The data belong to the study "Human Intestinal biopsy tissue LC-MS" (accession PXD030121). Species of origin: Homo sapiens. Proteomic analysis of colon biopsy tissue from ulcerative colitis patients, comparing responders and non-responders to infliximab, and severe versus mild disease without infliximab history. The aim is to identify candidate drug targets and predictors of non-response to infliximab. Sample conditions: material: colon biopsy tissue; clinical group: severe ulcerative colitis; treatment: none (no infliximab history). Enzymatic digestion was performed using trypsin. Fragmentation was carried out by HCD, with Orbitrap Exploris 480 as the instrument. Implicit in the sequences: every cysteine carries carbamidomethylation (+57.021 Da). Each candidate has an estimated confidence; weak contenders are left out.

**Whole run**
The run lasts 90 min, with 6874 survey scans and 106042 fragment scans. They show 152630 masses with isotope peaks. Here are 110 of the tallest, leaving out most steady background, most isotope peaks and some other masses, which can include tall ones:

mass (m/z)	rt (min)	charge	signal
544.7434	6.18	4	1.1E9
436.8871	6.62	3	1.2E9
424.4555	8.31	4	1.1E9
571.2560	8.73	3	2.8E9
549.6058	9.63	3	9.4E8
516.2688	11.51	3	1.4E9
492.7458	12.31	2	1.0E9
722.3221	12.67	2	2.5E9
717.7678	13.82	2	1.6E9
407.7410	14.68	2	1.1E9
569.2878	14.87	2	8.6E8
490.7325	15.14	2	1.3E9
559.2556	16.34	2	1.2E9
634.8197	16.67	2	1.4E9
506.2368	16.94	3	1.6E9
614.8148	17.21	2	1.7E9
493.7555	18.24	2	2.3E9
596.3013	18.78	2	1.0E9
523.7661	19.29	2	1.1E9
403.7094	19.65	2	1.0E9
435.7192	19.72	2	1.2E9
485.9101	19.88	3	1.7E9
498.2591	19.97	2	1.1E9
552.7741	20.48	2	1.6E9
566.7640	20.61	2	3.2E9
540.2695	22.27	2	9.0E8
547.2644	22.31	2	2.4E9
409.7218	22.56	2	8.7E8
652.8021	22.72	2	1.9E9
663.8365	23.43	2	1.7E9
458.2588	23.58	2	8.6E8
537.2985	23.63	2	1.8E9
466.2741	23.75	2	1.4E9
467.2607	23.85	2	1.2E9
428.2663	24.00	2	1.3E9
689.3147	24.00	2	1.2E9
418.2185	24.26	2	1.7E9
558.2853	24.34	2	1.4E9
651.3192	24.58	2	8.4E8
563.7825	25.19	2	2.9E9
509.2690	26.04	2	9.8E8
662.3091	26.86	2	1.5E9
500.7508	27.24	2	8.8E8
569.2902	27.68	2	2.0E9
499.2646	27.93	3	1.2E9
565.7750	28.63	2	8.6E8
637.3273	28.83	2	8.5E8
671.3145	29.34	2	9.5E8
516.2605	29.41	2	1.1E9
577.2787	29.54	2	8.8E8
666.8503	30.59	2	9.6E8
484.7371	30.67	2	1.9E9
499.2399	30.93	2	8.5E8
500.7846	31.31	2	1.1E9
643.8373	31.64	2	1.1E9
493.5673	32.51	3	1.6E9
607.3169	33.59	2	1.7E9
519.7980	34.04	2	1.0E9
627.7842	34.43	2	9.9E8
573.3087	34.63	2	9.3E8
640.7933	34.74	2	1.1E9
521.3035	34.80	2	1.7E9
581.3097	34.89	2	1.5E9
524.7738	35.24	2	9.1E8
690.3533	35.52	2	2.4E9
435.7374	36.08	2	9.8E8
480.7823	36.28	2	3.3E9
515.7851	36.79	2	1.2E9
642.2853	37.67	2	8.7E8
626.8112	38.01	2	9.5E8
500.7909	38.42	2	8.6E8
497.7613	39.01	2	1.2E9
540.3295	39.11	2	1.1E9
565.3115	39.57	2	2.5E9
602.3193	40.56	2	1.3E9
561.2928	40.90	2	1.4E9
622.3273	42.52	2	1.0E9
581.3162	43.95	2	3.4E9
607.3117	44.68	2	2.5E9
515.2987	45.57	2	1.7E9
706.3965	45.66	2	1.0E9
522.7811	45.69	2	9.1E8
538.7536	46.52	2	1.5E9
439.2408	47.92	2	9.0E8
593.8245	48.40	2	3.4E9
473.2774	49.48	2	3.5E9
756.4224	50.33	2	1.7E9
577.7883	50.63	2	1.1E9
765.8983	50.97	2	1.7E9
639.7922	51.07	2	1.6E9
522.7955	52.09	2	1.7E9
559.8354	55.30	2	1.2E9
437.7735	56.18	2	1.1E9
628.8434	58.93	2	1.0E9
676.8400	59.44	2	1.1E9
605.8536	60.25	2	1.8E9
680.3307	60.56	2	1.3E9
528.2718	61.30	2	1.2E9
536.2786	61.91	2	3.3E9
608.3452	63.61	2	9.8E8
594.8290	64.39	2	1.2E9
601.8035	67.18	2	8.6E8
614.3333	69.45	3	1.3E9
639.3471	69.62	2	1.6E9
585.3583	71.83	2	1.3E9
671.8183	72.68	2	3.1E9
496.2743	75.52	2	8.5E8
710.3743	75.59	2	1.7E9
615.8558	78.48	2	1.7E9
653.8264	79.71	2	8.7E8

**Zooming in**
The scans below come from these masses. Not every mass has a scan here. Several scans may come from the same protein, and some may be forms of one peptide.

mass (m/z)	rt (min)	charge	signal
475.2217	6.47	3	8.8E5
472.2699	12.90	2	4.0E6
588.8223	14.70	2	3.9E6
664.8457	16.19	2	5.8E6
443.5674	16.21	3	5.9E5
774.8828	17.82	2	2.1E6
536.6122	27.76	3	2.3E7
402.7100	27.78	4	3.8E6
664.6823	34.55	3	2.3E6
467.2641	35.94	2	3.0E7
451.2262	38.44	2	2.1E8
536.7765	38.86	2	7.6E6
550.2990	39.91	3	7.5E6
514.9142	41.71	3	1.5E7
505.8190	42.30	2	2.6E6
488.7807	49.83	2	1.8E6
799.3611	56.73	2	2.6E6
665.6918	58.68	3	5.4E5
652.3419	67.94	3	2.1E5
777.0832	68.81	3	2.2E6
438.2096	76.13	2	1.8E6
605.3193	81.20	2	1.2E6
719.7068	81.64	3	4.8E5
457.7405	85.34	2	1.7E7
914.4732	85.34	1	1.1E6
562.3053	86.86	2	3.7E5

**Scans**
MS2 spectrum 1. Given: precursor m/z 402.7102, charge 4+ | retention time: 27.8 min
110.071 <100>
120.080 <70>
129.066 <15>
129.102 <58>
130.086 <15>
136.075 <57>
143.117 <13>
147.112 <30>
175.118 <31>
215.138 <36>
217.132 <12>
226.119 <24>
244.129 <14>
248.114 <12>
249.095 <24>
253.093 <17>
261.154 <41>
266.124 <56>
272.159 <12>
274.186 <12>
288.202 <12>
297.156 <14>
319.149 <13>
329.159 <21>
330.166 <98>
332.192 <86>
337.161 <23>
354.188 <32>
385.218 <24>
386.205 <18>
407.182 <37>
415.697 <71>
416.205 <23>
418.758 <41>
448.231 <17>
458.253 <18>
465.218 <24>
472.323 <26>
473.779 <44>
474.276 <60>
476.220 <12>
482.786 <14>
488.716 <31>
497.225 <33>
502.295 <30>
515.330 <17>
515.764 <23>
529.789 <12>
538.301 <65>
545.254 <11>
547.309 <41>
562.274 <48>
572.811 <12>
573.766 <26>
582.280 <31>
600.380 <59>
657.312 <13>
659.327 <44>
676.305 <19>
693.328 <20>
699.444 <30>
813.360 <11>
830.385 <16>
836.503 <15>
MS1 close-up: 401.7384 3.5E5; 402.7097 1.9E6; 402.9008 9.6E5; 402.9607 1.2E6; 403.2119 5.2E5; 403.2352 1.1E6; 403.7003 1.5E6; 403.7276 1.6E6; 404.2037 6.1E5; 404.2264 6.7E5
Fragment matches: 110.071 Imm-H, 129.102 y1-H2O+, 130.086 y1-NH3+, 136.075 Imm-Y, 147.112 y1+, 244.129 y2-NH3+, 248.114 b2-H2O+, 249.095 b2-NH3+, 253.093 internal-DH, 261.154 y2+, 266.124 b2+, 319.149 b3-H2O+, 332.192 y3+, 337.161 b3+, 407.182 b7-NH3++, 415.697 b7++, 458.253 y8++, 465.218 b4+, 488.716 b8-NH3++, 497.225 b8++, 502.295 y5+, 515.764 y9++, 545.254 b9-NH3++, 573.766 b10-NH3++, 582.280 b10++, 676.305 b6-NH3+, 693.328 b6+, 813.360 b7-NH3+, 830.385 b7+
Proposed peptide: HQAQIDHYLGLANK (high, 99%)
Source protein: Reticulon-4 (RTN4, Q9NQC3)

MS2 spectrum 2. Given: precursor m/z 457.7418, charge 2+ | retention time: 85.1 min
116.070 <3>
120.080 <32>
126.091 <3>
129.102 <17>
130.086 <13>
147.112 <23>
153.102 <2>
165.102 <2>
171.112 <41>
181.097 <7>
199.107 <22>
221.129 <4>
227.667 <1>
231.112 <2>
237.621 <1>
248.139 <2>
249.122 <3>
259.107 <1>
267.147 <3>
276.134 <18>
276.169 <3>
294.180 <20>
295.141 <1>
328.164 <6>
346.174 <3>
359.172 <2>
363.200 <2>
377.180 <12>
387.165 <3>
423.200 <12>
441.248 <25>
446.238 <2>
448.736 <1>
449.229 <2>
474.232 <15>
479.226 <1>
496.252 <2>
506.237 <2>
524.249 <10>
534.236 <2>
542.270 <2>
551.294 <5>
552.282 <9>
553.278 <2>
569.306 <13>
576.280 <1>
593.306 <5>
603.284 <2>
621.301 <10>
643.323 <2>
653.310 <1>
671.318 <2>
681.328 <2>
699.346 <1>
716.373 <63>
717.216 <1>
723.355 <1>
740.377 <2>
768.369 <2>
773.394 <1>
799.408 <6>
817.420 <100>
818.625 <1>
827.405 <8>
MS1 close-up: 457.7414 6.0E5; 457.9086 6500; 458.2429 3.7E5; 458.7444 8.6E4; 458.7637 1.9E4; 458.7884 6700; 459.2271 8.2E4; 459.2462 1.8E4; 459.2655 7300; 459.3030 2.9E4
Fragment matches: 120.080 Imm-F, 129.102 y1-H2O+, 130.086 y1-NH3+, 147.112 y1+, 171.112 a2+, 181.097 b2-H2O+, 199.107 b2+, 221.129 internal-TF-CO, 231.112 internal-TF-H2O, 248.139 internal-FQ-CO, 249.122 internal-TF, 267.147 internal-FF-CO, 276.134 internal-FQ, 276.169 y2-H2O+, 294.180 y2+, 295.141 internal-FF, 328.164 b3-H2O+, 346.174 b3+, 359.172 internal-TFQ-H2O, 377.180 internal-TFQ, 423.200 internal-FQF, 441.248 y3+, 446.238 a4+, 448.736 p-H2O++, 449.229 p-NH3++, 474.232 b4+, 524.249 internal-TFQF, 551.294 y4-H2O+, 552.282 y4-NH3+, 569.306 y4+, 593.306 a5+, 603.284 b5-H2O+, 621.301 b5+, 699.346 y5-NH3+, 716.373 y5+, 740.377 a6+, 768.369 b6+, 799.408 y6-H2O+, 817.420 y6+
Proposed peptide: PTFQFFK (high, 99%)
Source protein: Thioredoxin (TXN, P10599)

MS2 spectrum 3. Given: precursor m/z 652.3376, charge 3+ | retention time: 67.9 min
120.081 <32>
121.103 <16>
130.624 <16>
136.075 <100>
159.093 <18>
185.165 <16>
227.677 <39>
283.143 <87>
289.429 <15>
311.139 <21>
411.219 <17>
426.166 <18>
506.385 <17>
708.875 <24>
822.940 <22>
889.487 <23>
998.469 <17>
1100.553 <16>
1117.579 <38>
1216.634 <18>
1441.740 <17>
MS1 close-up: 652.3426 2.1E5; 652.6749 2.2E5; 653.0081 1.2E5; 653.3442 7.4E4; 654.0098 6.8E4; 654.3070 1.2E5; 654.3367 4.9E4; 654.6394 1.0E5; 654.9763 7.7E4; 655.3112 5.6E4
Fragment matches: 120.081 Imm-F, 136.075 Imm-Y, 283.143 a2+, 311.139 b2+, 426.166 b3+, 708.875 y13++, 822.940 y15++, 889.487 y8+, 1100.553 y10-NH3+, 1117.579 y10+, 1216.634 y11+
Proposed peptide: YFDLSLVNNGVDETLKK (fairly high, 90%)
Source protein: 55 kDa erythrocyte membrane protein (MPP1, Q00013)

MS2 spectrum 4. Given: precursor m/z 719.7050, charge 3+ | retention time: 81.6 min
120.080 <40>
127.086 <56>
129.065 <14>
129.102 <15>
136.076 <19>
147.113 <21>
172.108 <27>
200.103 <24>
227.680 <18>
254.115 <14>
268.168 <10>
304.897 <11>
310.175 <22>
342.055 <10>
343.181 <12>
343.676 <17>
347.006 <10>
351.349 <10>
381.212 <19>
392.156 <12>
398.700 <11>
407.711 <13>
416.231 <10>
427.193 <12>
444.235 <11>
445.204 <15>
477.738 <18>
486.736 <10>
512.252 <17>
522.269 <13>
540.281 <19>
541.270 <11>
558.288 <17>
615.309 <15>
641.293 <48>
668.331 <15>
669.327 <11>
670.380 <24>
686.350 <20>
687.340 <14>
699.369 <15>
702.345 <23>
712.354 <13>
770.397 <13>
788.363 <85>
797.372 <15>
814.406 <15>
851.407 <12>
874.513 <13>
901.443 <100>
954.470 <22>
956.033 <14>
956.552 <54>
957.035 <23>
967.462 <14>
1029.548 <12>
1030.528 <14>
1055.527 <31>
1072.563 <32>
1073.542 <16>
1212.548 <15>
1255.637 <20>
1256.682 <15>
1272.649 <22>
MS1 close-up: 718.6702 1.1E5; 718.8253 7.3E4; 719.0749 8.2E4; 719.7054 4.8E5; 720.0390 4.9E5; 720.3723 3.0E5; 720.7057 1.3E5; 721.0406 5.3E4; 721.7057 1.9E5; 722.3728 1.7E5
Fragment matches: 120.080 Imm-F, 129.102 y1-H2O+, 136.076 Imm-Y, 147.113 y1+, 172.108 a2+, 200.103 b2+, 254.115 b3-NH3+, 310.175 y2+, 381.212 y3+, 427.193 b5-H2O+, 445.204 b5+, 512.252 y4+, 540.281 b6-H2O+, 541.270 b6-NH3+, 558.288 b6+, 641.293 y5+, 668.331 b7-H2O+, 669.327 b7-NH3+, 686.350 b7+, 788.363 y6+, 797.372 b8-NH3+, 814.406 b8+, 901.443 y7+, 954.470 b10-H2O+, 1055.527 y8-NH3+, 1072.563 y8+, 1255.637 y10-NH3+, 1272.649 y10+
Proposed peptide: QAASSLQQASLK(carb)LFEMAYK (fairly high, 90%)
Source protein: Stress-70 protein, mitochondrial (HSPA9, P38646)

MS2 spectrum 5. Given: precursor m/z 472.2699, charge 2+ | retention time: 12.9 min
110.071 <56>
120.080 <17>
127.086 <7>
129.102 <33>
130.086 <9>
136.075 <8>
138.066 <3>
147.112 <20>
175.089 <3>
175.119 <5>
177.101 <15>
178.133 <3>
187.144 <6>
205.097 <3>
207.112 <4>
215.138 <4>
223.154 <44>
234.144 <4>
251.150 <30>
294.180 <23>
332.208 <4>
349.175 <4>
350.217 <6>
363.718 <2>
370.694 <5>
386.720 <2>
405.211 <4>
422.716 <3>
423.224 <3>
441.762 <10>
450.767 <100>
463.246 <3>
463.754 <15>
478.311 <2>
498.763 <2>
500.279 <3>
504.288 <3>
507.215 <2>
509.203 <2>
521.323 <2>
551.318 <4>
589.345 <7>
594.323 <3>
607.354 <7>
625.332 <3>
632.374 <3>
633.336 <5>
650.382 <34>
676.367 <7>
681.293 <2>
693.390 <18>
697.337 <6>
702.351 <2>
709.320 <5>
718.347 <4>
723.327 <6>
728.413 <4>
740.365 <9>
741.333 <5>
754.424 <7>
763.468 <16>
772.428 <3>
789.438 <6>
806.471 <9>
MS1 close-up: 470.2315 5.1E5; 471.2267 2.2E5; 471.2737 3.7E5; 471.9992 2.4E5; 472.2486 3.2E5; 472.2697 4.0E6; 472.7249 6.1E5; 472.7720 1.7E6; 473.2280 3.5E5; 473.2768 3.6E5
Fragment matches: 110.071 Imm-H, 120.080 Imm-F, 129.102 y1-H2O+, 130.086 y1-NH3+, 147.112 y1+, 223.154 a2+, 251.150 b2+, 294.180 y2+, 332.208 b3-H2O+, 350.217 b3+, 405.211 y3-H2O+, 423.224 y3+, 463.754 p-NH3++, 504.288 b4-NH3+, 594.323 y4+, 633.336 b5-NH3+, 676.367 y5-NH3+, 693.390 y5+, 806.471 y6+
Proposed peptide: HIVK(carb)EFK (fairly high, 90%)
Source protein: Stress-70 protein, mitochondrial (HSPA9, P38646)

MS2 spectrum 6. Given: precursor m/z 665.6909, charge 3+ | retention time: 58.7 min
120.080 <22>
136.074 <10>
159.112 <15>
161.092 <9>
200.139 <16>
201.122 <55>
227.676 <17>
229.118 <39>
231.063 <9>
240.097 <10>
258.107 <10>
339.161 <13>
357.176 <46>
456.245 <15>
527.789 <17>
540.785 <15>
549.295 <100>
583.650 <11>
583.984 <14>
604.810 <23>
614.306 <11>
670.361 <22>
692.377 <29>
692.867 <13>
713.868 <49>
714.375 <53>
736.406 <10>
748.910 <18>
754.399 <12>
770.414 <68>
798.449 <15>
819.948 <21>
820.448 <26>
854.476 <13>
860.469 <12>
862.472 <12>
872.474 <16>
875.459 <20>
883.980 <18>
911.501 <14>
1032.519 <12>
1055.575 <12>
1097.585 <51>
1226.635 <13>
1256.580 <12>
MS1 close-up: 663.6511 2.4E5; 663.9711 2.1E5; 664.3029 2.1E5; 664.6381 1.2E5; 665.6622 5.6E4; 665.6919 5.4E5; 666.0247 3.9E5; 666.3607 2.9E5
Fragment matches: 120.080 Imm-F, 201.122 a2+, 229.118 b2+, 240.097 internal-EQ-H2O, 258.107 internal-EQ, 339.161 b3-H2O+, 357.176 b3+, 456.245 b4+, 540.785 y8-NH3++, 549.295 y8++, 604.810 y9-H2O++, 670.361 y10++, 713.868 y11++, 714.375 y11++ M+1, 770.414 y12++, 819.948 y13++, 820.448 y13++ M+1, 872.474 y6+, 875.459 y14-NH3++, 883.980 y14++, 1097.585 y8+, 1226.635 y9+
Proposed peptide: VEQVLSLEPQHELK(carb)FR (medium, 65%)
Source protein: Vesicle-associated membrane protein-associated protein B/C (VAPB, O95292), if the peptide is right

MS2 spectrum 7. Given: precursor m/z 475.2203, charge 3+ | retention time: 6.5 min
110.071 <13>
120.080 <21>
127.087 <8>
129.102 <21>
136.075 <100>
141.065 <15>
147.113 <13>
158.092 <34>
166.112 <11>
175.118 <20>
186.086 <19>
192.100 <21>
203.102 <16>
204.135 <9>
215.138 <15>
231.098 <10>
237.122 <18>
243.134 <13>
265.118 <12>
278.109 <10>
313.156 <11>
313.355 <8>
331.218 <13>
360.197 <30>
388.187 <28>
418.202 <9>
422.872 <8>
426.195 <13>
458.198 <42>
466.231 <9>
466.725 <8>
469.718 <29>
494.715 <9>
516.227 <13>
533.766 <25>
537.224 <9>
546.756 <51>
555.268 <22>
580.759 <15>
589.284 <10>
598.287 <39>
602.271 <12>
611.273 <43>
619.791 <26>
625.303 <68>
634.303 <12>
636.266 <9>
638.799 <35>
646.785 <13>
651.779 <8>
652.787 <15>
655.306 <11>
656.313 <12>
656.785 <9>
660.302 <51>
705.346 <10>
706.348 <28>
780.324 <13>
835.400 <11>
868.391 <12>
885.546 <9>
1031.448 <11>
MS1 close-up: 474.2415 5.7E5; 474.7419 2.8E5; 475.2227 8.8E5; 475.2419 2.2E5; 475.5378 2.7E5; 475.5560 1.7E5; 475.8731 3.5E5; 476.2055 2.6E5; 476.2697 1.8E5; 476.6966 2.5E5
Fragment matches: 136.075 Imm-Y, 158.092 a2+, 166.112 y2++, 175.118 y1+, 186.086 b2+, 331.218 y2+, 388.187 y6++, 469.718 y7++, 546.756 y8-NH3++, 555.268 y8++, 611.273 y9-NH3++, 619.791 y9++, 646.785 y10-NH3++, 655.306 y10++
Proposed peptide: NAEK(carb)YAEEDRR (fairly high, 90%)
Source protein: Stress-70 protein, mitochondrial (HSPA9, P38646)

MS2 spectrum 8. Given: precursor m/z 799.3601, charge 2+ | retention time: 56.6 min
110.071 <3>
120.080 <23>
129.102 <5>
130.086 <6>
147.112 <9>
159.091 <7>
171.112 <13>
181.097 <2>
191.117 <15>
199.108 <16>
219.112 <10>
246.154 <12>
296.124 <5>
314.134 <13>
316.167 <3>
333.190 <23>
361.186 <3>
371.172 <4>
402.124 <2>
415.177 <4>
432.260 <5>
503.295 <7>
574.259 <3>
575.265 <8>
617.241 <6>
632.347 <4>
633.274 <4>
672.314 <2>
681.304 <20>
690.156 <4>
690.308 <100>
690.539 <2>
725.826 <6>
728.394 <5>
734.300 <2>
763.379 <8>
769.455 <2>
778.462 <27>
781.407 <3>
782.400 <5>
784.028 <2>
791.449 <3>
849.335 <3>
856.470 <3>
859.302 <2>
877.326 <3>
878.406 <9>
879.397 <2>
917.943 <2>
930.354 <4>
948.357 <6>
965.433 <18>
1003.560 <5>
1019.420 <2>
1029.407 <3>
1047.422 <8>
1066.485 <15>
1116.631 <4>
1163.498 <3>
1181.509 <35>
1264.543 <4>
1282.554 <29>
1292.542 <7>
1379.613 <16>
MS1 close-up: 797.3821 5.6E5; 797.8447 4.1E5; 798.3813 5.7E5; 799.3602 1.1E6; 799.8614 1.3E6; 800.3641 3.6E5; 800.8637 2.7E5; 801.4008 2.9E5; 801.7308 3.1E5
Fragment matches: 120.080 Imm-F, 129.102 y1-H2O+, 130.086 y1-NH3+, 147.112 y1+, 159.091 Imm-W, 171.112 internal-AV, 181.097 internal-PT-H2O, 191.117 a2+, 199.108 internal-PT, 219.112 b2+, 296.124 internal-PTD-H2O, 314.134 internal-PTD, 316.167 b3+, 333.190 y2+, 415.177 internal-PTDT, 432.260 y3+, 503.295 y4+, 617.241 internal-PTDTSD, 633.274 y11-NH3++, 681.304 y12-H2O++, 690.308 y12++, 725.826 y13++, 763.379 y6+, 878.406 y7+, 965.433 y8+, 1066.485 y9+, 1163.498 y10-H2O+, 1181.509 y10+, 1264.543 y11-H2O+, 1282.554 y11+, 1379.613 y12+
Proposed peptide: FAPTDTSDMEAVWK (high, 99%)
Source protein: Vesicle-associated membrane protein-associated protein B/C (VAPB, O95292)

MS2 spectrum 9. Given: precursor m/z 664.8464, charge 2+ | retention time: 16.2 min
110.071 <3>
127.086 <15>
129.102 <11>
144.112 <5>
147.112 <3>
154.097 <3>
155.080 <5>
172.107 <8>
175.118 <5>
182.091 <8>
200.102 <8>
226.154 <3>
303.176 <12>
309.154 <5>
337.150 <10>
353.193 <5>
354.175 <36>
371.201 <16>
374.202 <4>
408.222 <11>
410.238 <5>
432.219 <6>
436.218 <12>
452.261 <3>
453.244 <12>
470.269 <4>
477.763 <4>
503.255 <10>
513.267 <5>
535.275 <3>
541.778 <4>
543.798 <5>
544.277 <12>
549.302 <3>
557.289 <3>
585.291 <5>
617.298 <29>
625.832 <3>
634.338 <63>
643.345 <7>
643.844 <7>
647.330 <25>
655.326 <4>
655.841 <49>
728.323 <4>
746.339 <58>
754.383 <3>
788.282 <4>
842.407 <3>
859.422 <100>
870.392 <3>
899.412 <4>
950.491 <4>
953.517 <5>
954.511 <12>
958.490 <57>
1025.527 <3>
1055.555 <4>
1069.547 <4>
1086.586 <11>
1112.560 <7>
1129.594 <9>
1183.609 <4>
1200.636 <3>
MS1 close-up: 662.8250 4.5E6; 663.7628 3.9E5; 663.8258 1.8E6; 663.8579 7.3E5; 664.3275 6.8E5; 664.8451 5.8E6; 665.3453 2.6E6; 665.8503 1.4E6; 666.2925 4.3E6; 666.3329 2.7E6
Fragment matches: 172.107 a2+, 175.118 y1+, 182.091 b2-H2O+, 200.102 b2+, 303.176 y3+, 309.154 y6++, 353.193 b3-H2O+, 354.175 b3-NH3+, 371.201 b3+, 432.219 y4+, 452.261 b4-H2O+, 453.244 b4-NH3+, 470.269 b4+, 503.255 y5+, 617.298 y6+, 655.841 p-H2O++, 728.323 y7-H2O+, 746.339 y7+, 859.422 y8+, 958.490 y9+, 1112.560 y10-NH3+, 1129.594 y10+, 1183.609 y11-NH3+, 1200.636 y11+
Proposed peptide: QAK(carb)VLENAEGAR (fairly high, 90%)
Source protein: Stress-70 protein, mitochondrial (HSPA9, P38646)

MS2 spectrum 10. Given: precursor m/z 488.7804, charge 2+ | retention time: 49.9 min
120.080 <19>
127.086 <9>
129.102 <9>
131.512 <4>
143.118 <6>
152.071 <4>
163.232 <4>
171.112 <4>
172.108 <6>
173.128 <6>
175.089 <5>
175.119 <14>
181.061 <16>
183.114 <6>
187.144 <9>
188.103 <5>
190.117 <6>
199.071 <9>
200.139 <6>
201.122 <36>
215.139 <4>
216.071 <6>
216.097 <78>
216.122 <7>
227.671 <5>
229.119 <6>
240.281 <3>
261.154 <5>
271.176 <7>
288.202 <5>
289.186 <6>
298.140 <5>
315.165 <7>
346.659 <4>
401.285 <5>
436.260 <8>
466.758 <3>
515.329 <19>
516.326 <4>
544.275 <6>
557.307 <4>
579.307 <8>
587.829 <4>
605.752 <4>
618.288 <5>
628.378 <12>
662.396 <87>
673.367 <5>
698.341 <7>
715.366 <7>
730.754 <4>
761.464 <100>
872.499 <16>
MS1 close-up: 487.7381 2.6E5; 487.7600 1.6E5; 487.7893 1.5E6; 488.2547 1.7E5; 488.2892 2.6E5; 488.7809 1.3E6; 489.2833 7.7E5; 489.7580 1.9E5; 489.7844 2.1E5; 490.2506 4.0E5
Fragment matches: 120.080 Imm-F, 175.119 y1+, 188.103 a2+, 199.071 b2-NH3+, 216.097 b2+, 271.176 y2-NH3+, 288.202 y2+, 298.140 b3-NH3+, 315.165 b3+, 401.285 y3+, 515.329 y4+, 662.396 y5+, 761.464 y6+, 872.499 y7-NH3+
Proposed peptide: SQVFNILR (high, 99%)
Source protein: Adenosine deaminase 2 (ADA2, Q9NZK5)

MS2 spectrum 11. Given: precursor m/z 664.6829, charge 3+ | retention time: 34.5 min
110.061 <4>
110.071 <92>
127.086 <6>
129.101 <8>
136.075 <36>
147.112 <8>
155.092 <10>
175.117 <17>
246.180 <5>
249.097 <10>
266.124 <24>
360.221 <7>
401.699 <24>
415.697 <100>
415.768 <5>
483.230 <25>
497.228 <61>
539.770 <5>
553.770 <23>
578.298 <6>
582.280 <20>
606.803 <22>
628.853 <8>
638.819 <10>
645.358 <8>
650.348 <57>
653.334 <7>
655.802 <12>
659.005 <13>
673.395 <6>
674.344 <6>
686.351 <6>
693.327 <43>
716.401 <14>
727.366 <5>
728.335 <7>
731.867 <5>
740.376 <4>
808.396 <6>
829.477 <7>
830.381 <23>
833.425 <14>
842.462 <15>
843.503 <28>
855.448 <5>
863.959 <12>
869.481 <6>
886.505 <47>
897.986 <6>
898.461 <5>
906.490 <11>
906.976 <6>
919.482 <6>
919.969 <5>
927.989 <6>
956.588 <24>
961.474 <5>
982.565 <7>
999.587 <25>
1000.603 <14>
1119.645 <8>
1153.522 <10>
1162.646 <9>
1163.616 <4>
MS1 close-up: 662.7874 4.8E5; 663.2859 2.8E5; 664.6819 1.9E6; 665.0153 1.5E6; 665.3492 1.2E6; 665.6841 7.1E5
Against scan 1, this peptide measures about 384.22 Da heavier. Recurring here: that scan's b2+, b6+, b7+, b7++, b8++, b10++ and y1+. Moved by the same mass: that scan's y2+ to 645.358 (y5+ here), y3+ to 716.401 (y6+ here), y5+ to 886.505 (y8+ here).
Fragment matches: 110.071 Imm-H, 129.101 y1-H2O+, 136.075 Imm-Y, 147.112 y1+, 246.180 y2+, 249.097 b2-NH3+, 266.124 b2+, 360.221 y3+, 415.697 b7++, 497.228 b8++, 553.770 b9++, 578.298 b5+, 582.280 b10++, 638.819 b11++, 645.358 y5+, 659.005 p-NH3+++, 674.344 b12++, 693.327 b6+, 716.401 y6+, 808.396 b14-NH3++, 829.477 y7+, 830.381 b7+, 855.448 y15-NH3++, 863.959 y15++, 869.481 y8-NH3+, 886.505 y8+, 919.482 y16-NH3++, 927.989 y16++, 982.565 y9-NH3+, 999.587 y9+, 1162.646 y10+
Proposed peptide: HQAQIDHYLGLANK(carb)NVK (fairly high, 85%)
Source protein: Reticulon-4 (RTN4, Q9NQC3)

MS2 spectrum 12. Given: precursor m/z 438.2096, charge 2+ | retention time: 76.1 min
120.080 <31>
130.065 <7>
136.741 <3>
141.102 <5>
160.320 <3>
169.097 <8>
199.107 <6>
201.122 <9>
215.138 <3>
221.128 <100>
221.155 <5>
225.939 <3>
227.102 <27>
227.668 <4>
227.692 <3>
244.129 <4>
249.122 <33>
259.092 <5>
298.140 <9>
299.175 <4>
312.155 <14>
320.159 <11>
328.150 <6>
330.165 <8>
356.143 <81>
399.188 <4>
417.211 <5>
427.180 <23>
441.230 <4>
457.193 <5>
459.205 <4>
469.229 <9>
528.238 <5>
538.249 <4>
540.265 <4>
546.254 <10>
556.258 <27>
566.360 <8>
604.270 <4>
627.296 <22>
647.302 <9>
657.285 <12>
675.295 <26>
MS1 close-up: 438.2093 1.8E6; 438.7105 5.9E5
Fragment matches: 201.122 b2+, 312.155 b3-H2O+, 320.159 y3+, 330.165 b3+, 356.143 internal-EEP, 417.211 y4+, 457.193 internal-TEEP, 459.205 b4+, 528.238 y5-H2O+, 538.249 b5-H2O+, 546.254 y5+, 556.258 b5+, 657.285 y6-H2O+, 675.295 y6+
Proposed peptide: VTEEPMGI (fairly high, 95%)
Source protein: 55 kDa erythrocyte membrane protein (MPP1, Q00013)

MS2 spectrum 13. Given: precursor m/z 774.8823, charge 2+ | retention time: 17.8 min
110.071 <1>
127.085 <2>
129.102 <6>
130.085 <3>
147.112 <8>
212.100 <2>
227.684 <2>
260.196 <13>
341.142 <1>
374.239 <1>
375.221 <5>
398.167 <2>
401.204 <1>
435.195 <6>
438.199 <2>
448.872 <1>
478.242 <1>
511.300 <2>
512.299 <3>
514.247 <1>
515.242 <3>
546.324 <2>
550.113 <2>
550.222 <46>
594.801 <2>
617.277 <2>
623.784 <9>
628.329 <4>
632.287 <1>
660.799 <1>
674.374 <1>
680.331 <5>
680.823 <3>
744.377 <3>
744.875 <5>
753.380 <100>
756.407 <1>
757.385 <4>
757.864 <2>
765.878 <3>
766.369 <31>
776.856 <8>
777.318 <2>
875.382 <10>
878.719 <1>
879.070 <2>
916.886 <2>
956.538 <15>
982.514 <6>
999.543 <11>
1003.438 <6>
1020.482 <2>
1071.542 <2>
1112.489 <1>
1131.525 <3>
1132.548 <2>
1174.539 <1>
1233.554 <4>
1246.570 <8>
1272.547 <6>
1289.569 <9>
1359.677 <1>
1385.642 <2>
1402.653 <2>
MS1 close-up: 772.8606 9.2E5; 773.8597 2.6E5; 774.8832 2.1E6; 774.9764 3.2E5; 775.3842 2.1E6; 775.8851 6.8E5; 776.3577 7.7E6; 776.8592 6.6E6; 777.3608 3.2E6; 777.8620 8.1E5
Fragment matches: 129.102 y1-H2O+, 130.085 y1-NH3+, 147.112 y1+, 260.196 y2+, 375.221 y3+, 435.195 b3+, 438.199 b7++, 546.324 y4+, 550.222 b4+, 674.374 y5+, 765.878 p-H2O++, 766.369 p-NH3++, 875.382 b7+, 982.514 y8-NH3+, 999.543 y8+, 1003.438 b8+, 1174.539 b9+, 1272.547 b10-NH3+, 1289.569 b10+, 1385.642 b11-NH3+, 1402.653 b11+
Proposed peptide: RYDDPEVQK(carb)DIK (fairly high, 90%)
Source protein: Stress-70 protein, mitochondrial (HSPA9, P38646)

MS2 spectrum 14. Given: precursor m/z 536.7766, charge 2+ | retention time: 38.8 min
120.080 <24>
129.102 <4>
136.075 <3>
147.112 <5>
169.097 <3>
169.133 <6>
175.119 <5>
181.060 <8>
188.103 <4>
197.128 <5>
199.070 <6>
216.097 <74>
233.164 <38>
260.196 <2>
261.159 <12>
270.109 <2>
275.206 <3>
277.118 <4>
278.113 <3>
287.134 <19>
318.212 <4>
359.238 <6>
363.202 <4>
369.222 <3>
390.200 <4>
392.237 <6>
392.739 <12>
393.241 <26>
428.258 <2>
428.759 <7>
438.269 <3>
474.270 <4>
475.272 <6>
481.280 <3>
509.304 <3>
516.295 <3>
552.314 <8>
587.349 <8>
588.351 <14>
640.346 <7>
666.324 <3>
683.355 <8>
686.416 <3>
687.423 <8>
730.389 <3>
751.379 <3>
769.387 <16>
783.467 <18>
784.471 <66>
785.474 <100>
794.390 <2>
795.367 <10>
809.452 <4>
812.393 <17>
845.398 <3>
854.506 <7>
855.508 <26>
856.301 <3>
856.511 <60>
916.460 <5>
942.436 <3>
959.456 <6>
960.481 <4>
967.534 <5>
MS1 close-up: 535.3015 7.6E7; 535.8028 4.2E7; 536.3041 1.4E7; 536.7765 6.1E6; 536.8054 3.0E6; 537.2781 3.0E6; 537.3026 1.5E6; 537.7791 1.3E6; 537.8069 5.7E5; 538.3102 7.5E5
Fragment matches: 120.080 Imm-F, 129.102 y1-H2O+, 136.075 Imm-Y, 147.112 y1+, 233.164 a2+, 261.159 b2+, 318.212 y2+, 390.200 b3+, 481.280 y3+, 552.314 y4+, 666.324 y5-NH3+, 683.355 y5+, 794.390 y6-H2O+, 795.367 y6-NH3+, 812.393 y6+, 942.436 y7-NH3+, 959.456 y7+
Proposed peptide: LFEMAYK(carb)K (medium, 75%)
Source protein: Stress-70 protein, mitochondrial (HSPA9, P38646), if the peptide is right

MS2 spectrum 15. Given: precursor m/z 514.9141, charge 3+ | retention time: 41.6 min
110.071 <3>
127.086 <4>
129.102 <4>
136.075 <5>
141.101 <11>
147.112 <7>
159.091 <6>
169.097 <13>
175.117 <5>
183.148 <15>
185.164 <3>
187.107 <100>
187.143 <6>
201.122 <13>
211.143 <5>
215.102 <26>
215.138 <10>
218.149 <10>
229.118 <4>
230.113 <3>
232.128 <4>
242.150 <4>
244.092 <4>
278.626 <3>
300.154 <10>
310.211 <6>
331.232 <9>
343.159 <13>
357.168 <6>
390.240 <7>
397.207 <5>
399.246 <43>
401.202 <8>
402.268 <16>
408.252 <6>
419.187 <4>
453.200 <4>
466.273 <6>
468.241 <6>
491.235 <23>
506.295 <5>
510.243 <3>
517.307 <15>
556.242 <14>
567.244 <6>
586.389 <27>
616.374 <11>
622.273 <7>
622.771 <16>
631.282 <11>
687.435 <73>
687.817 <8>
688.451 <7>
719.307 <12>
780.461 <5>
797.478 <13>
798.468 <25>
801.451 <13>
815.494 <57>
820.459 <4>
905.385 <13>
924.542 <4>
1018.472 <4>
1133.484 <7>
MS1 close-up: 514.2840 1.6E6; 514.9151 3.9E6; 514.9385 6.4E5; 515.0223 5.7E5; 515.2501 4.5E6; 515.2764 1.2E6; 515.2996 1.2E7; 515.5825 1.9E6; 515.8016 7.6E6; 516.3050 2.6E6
Fragment matches: 110.071 Imm-H, 136.075 Imm-Y, 141.101 a2+, 159.091 Imm-W, 169.097 b2+, 175.117 y1+, 278.626 y4++, 419.187 y3+, 453.200 y6++, 491.235 y11+++, 556.242 y4+, 567.244 y8++, 622.273 y9-H2O++, 622.771 y9-NH3++, 631.282 y9++, 687.817 y10++, 719.307 y5+, 905.385 y6+, 1018.472 y7+, 1133.484 y8+
Proposed peptide: APIQDIWYHEDR (high, 99%)
Source protein: Small ribosomal subunit protein mS23 (MRPS23, Q9Y3D9)
Further peaks fit a co-eluting peptide: DVQTALALAK (2+, m/z 515.30): 147.112 y1+, 215.102 b2+, 218.149 y2+, 331.232 y3+, 343.159 b3+, 402.268 y4+, 586.389 y6+, 687.435 y7+, 815.494 y8+

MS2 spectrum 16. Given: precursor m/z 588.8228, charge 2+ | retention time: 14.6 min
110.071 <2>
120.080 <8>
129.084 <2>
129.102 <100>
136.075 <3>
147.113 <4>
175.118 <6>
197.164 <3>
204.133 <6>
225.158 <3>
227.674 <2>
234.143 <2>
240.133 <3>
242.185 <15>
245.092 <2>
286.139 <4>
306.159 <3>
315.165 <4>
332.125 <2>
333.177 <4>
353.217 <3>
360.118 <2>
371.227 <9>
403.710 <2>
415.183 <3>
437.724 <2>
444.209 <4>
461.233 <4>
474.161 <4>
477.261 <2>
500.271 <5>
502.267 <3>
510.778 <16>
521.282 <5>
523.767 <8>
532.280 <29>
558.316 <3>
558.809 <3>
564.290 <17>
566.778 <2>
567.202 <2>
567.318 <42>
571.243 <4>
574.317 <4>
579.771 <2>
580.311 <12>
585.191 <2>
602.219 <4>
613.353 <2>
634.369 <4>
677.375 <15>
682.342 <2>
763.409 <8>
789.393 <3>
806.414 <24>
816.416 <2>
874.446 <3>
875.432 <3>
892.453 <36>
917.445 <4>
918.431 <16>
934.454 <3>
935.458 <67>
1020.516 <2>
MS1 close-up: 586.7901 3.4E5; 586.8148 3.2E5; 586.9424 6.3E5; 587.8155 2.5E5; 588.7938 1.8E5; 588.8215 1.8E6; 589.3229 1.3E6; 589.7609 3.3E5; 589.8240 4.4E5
Fragment matches: 175.118 y1+, 225.158 b2-NH3+, 242.185 b2+, 306.159 y2+, 353.217 b3-H2O+, 371.227 b3+, 403.710 y6++, 477.261 y3+, 500.271 b4+, 523.767 y8-NH3++, 532.280 y8++, 564.290 y4+, 580.311 p-NH3++, 613.353 b5+, 677.375 y5+, 789.393 y6-NH3+, 806.414 y6+, 917.445 y7-H2O+, 918.431 y7-NH3+, 935.458 y7+
Proposed peptide: LKEEISK(carb)MR (fairly high, 90%)
Source protein: Stress-70 protein, mitochondrial (HSPA9, P38646)

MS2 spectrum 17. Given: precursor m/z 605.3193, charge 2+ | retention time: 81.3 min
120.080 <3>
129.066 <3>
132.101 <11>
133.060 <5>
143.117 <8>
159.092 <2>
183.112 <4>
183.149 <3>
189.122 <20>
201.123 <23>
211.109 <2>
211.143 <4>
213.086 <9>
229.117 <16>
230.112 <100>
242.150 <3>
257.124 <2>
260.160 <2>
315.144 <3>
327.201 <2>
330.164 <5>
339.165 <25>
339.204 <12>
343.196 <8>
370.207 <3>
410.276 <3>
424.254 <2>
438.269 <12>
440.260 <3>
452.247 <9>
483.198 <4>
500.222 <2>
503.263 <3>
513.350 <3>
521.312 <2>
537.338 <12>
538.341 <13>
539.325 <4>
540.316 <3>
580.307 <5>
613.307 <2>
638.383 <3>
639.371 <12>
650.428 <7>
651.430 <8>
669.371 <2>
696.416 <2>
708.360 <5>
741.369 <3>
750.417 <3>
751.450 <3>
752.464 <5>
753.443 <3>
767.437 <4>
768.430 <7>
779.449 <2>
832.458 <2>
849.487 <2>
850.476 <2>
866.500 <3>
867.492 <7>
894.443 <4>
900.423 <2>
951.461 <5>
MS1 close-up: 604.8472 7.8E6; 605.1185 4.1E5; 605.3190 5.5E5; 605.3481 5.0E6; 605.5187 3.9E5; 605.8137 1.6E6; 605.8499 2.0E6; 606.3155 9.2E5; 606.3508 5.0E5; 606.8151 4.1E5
Fragment matches: nothing assigned
Proposed peptide: no peptide assigned

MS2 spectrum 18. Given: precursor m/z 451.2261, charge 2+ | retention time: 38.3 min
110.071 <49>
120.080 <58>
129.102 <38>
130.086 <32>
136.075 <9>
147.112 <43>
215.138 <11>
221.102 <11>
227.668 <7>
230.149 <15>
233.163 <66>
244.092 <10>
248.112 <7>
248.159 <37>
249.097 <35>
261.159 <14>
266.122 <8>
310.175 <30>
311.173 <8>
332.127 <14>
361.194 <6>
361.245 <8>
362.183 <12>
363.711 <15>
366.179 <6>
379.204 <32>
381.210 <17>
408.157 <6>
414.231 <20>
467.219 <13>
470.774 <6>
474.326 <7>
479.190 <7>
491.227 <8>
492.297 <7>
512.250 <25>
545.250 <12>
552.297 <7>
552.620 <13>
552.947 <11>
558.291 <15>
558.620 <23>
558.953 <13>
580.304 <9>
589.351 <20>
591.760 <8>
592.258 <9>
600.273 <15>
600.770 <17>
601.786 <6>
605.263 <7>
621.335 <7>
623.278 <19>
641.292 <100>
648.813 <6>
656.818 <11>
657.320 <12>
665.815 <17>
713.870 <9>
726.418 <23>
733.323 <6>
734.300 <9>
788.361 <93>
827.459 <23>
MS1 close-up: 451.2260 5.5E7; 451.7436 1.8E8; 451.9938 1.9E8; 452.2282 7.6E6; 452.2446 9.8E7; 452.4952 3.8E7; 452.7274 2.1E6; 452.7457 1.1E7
Compared with scan 4, the neutral mass is about 1255.66 Da lighter. The peaks in common include scan 4's y1+, y2+, y3+, y4+, y5+ and y6+.
Fragment matches: 120.080 Imm-F, 129.102 y1-H2O+, 130.086 y1-NH3+, 136.075 Imm-Y, 147.112 y1+, 233.163 a2+, 261.159 b2+, 310.175 y2+, 332.127 internal-EMA, 381.210 y3+, 408.157 internal-FEM, 479.190 internal-FEMA, 512.250 y4+, 623.278 y5-H2O+, 641.292 y5+, 788.361 y6+
Proposed peptide: LFEMAYK (high, 99%)
Source protein: Stress-70 protein, mitochondrial (HSPA9, P38646)

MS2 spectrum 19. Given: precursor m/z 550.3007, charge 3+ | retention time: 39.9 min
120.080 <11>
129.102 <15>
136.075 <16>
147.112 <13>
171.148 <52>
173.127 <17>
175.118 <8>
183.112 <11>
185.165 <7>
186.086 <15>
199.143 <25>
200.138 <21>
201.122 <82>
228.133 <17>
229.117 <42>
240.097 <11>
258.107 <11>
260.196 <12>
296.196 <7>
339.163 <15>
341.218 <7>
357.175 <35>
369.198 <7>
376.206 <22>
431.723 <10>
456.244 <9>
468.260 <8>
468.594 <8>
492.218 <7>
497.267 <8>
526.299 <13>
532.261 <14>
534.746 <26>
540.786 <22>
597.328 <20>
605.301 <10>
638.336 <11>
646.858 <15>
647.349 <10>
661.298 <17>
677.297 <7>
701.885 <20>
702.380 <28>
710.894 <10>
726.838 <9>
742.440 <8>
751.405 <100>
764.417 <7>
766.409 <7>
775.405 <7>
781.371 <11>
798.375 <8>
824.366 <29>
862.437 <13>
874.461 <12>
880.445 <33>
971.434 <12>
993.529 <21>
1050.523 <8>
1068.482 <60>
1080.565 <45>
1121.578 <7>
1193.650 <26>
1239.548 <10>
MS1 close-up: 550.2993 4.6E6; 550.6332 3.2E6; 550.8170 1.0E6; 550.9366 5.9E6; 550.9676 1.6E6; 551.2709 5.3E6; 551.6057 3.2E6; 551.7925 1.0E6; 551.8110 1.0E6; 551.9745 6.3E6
Fragment matches: 129.102 y1-H2O+, 147.112 y1+, 200.138 internal-QV-CO, 201.122 a2+, 228.133 internal-QV, 229.117 b2+, 240.097 internal-EQ-H2O, 258.107 internal-EQ, 260.196 y2+, 339.163 b3-H2O+, 341.218 internal-QVL, 357.175 b3+, 376.206 y6++, 431.723 y7-H2O++, 456.244 b4+, 492.218 internal-EPQH, 497.267 y8++, 526.299 y4+, 540.786 y9++, 597.328 y10++, 605.301 internal-PQHEL, 646.858 y11++, 701.885 y12-H2O++, 702.380 y12-NH3++, 710.894 y12++, 751.405 y6+, 766.409 y13-H2O++, 775.405 y13++, 862.437 y7-H2O+, 880.445 y7+, 993.529 y8+, 1080.565 y9+, 1193.650 y10+
Proposed peptide: VEQVLSLEPQHELK (high, 99%)
Source protein: Vesicle-associated membrane protein-associated protein B/C (VAPB, O95292)
Further peaks fit a co-eluting peptide: VVVNGNPFYEYGHR (3+, m/z 550.94): 175.118 y1+, 199.143 b2+, 369.198 y3+, 532.261 y4+, 661.298 y5+, 824.366 y6+, 971.434 y7+, 1068.482 y8+, 1239.548 y10+

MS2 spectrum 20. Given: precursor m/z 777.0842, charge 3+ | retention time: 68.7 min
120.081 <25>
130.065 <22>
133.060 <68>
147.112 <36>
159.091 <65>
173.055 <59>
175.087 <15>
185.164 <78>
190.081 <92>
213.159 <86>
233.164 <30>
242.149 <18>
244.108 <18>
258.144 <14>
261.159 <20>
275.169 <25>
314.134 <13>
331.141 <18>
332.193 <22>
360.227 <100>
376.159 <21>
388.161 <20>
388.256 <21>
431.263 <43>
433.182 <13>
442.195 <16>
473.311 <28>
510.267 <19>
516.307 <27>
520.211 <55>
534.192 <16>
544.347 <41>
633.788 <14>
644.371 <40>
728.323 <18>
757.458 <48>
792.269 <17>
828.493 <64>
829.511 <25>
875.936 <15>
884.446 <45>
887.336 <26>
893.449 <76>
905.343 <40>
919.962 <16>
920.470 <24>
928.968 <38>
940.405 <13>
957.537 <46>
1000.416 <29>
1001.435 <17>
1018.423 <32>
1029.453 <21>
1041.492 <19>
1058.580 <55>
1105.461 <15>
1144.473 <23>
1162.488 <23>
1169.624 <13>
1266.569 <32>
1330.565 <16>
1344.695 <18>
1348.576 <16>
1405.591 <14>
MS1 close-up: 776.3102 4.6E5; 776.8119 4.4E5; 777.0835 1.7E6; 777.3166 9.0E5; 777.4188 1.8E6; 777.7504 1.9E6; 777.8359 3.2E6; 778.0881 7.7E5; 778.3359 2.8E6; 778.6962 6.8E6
Fragment matches: 120.081 Imm-F, 147.112 y1+, 185.164 a2+, 213.159 b2+, 233.164 internal-FI-CO, 242.149 internal-LQ, 258.144 y2-NH3+, 261.159 internal-FI, 275.169 y2+, 314.134 internal-PTD, 332.193 internal-FIA, 360.227 b3+, 388.256 y3+, 431.263 internal-VFIA, 442.195 internal-PTDQ, 473.311 b4+, 516.307 y4+, 544.347 b5+, 644.371 y5+, 757.458 y6+, 828.493 y7+, 884.446 y16-H2O++, 893.449 y16++, 919.962 y17-H2O++, 920.470 y17-H2O++ M+1, 928.968 y17++, 957.537 y8+, 1058.580 y9+, 1169.624 y10-NH3+, 1344.695 y12+
Proposed peptide: IVFIAPTDQGTQTEALQQLQK (high, 99%)
Source protein: 55 kDa erythrocyte membrane protein (MPP1, Q00013)

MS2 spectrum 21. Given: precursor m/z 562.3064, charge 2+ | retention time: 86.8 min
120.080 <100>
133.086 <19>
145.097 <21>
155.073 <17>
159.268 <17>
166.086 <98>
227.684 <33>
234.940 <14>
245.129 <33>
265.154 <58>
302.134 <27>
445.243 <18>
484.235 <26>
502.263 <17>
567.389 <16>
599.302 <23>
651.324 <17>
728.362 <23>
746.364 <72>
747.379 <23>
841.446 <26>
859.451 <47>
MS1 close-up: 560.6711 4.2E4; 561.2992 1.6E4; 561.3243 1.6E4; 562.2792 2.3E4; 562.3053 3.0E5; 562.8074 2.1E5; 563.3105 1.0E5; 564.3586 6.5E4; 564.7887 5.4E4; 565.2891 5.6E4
Fragment matches: 120.080 Imm-F, 145.097 a2+, 166.086 y1+, 245.129 internal-PF, 265.154 y2+, 302.134 b3+, 445.243 internal-LSPF, 484.235 b5-H2O+, 599.302 b6+, 728.362 b7-H2O+, 746.364 b7+, 841.446 b8-H2O+, 859.451 b8+
Proposed peptide: TAELSPFIVF (fairly high, 90%)
Source protein: 55 kDa erythrocyte membrane protein (MPP1, Q00013)

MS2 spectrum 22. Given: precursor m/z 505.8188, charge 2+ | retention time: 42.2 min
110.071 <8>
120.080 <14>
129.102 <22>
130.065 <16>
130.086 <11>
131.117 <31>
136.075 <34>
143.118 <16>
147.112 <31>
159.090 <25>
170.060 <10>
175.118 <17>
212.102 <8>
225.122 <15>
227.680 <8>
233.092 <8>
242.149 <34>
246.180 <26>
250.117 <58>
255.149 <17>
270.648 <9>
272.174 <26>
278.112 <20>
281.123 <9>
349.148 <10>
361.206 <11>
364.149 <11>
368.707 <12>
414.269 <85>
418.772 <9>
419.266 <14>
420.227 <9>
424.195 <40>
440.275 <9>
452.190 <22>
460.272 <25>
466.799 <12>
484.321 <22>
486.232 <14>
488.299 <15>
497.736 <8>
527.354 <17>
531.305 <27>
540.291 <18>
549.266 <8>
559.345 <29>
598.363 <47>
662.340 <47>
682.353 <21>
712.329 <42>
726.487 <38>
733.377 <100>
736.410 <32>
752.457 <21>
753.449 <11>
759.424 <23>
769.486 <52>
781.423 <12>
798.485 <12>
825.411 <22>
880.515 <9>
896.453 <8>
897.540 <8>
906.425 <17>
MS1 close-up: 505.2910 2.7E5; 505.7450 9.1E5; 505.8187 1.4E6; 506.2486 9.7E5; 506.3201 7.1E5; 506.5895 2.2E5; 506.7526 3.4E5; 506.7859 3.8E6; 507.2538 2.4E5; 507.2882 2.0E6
Fragment matches: 129.102 y1-H2O+, 130.086 y1-NH3+, 147.112 y1+, 225.122 b2-NH3+, 242.149 b2+, 414.269 y4+, 527.354 y5+, 752.457 y7-NH3+, 769.486 y7+, 880.515 y8-NH3+, 897.540 y8+
Proposed peptide: IQAK(carb)IPGLK (fairly high, 90%)
Source protein: Reticulon-4 (RTN4, Q9NQC3)

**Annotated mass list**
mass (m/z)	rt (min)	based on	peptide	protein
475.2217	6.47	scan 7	NAEK(carb)YAEEDRR	HSPA9
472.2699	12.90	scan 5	HIVK(carb)EFK	HSPA9
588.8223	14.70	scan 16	LKEEISK(carb)MR	HSPA9
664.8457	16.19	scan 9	QAK(carb)VLENAEGAR	HSPA9
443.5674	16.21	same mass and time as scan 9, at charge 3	QAK(carb)VLENAEGAR	HSPA9
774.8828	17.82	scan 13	RYDDPEVQK(carb)DIK	HSPA9
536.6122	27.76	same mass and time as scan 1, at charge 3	HQAQIDHYLGLANK	RTN4
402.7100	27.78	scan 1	HQAQIDHYLGLANK	RTN4
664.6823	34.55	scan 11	HQAQIDHYLGLANK(carb)NVK	RTN4
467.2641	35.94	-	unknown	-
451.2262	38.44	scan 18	LFEMAYK	HSPA9
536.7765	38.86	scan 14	LFEMAYK(carb)K (uncertain)	HSPA9, if the peptide is right
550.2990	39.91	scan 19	VEQVLSLEPQHELK	VAPB
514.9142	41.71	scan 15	APIQDIWYHEDR	MRPS23
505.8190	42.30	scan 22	IQAK(carb)IPGLK	RTN4
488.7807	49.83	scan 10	SQVFNILR	ADA2
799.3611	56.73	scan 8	FAPTDTSDMEAVWK	VAPB
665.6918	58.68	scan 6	VEQVLSLEPQHELK(carb)FR (uncertain)	VAPB, if the peptide is right
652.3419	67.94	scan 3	YFDLSLVNNGVDETLKK	MPP1
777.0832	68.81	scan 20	IVFIAPTDQGTQTEALQQLQK	MPP1
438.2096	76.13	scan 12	VTEEPMGI	MPP1
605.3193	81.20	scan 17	unknown	-
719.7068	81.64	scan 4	QAASSLQQASLK(carb)LFEMAYK	HSPA9
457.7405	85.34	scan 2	PTFQFFK	TXN
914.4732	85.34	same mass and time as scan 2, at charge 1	PTFQFFK	TXN
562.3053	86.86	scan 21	TAELSPFIVF	MPP1

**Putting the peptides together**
- Scans 1, 11 and 22: 3 peptides of Reticulon-4 (RTN4, Q9NQC3). These scans cover residues 1158-1174 and 1180-1188 of its 1192 residues.
- Scans 3, 12, 20 and 21: 4 peptides of 55 kDa erythrocyte membrane protein (MPP1, Q00013). These scans cover residues 77-84, 390-417 and 429-445 of its 466 residues.
- Scans 4, 5, 7, 9, 13, 16 and 18: 7 peptides of Stress-70 protein, mitochondrial (HSPA9, P38646). These scans cover residues 74-85, 127-138, 285-291, 564-574, 611-619 and 635-653 of its 679 residues. Scan 14 may belong here too.
- Scans 8 and 19: 2 peptides of Vesicle-associated membrane protein-associated protein B/C (VAPB, O95292). These scans cover residues 4-17 and 94-107 of its 243 residues. Scan 6 may belong here too.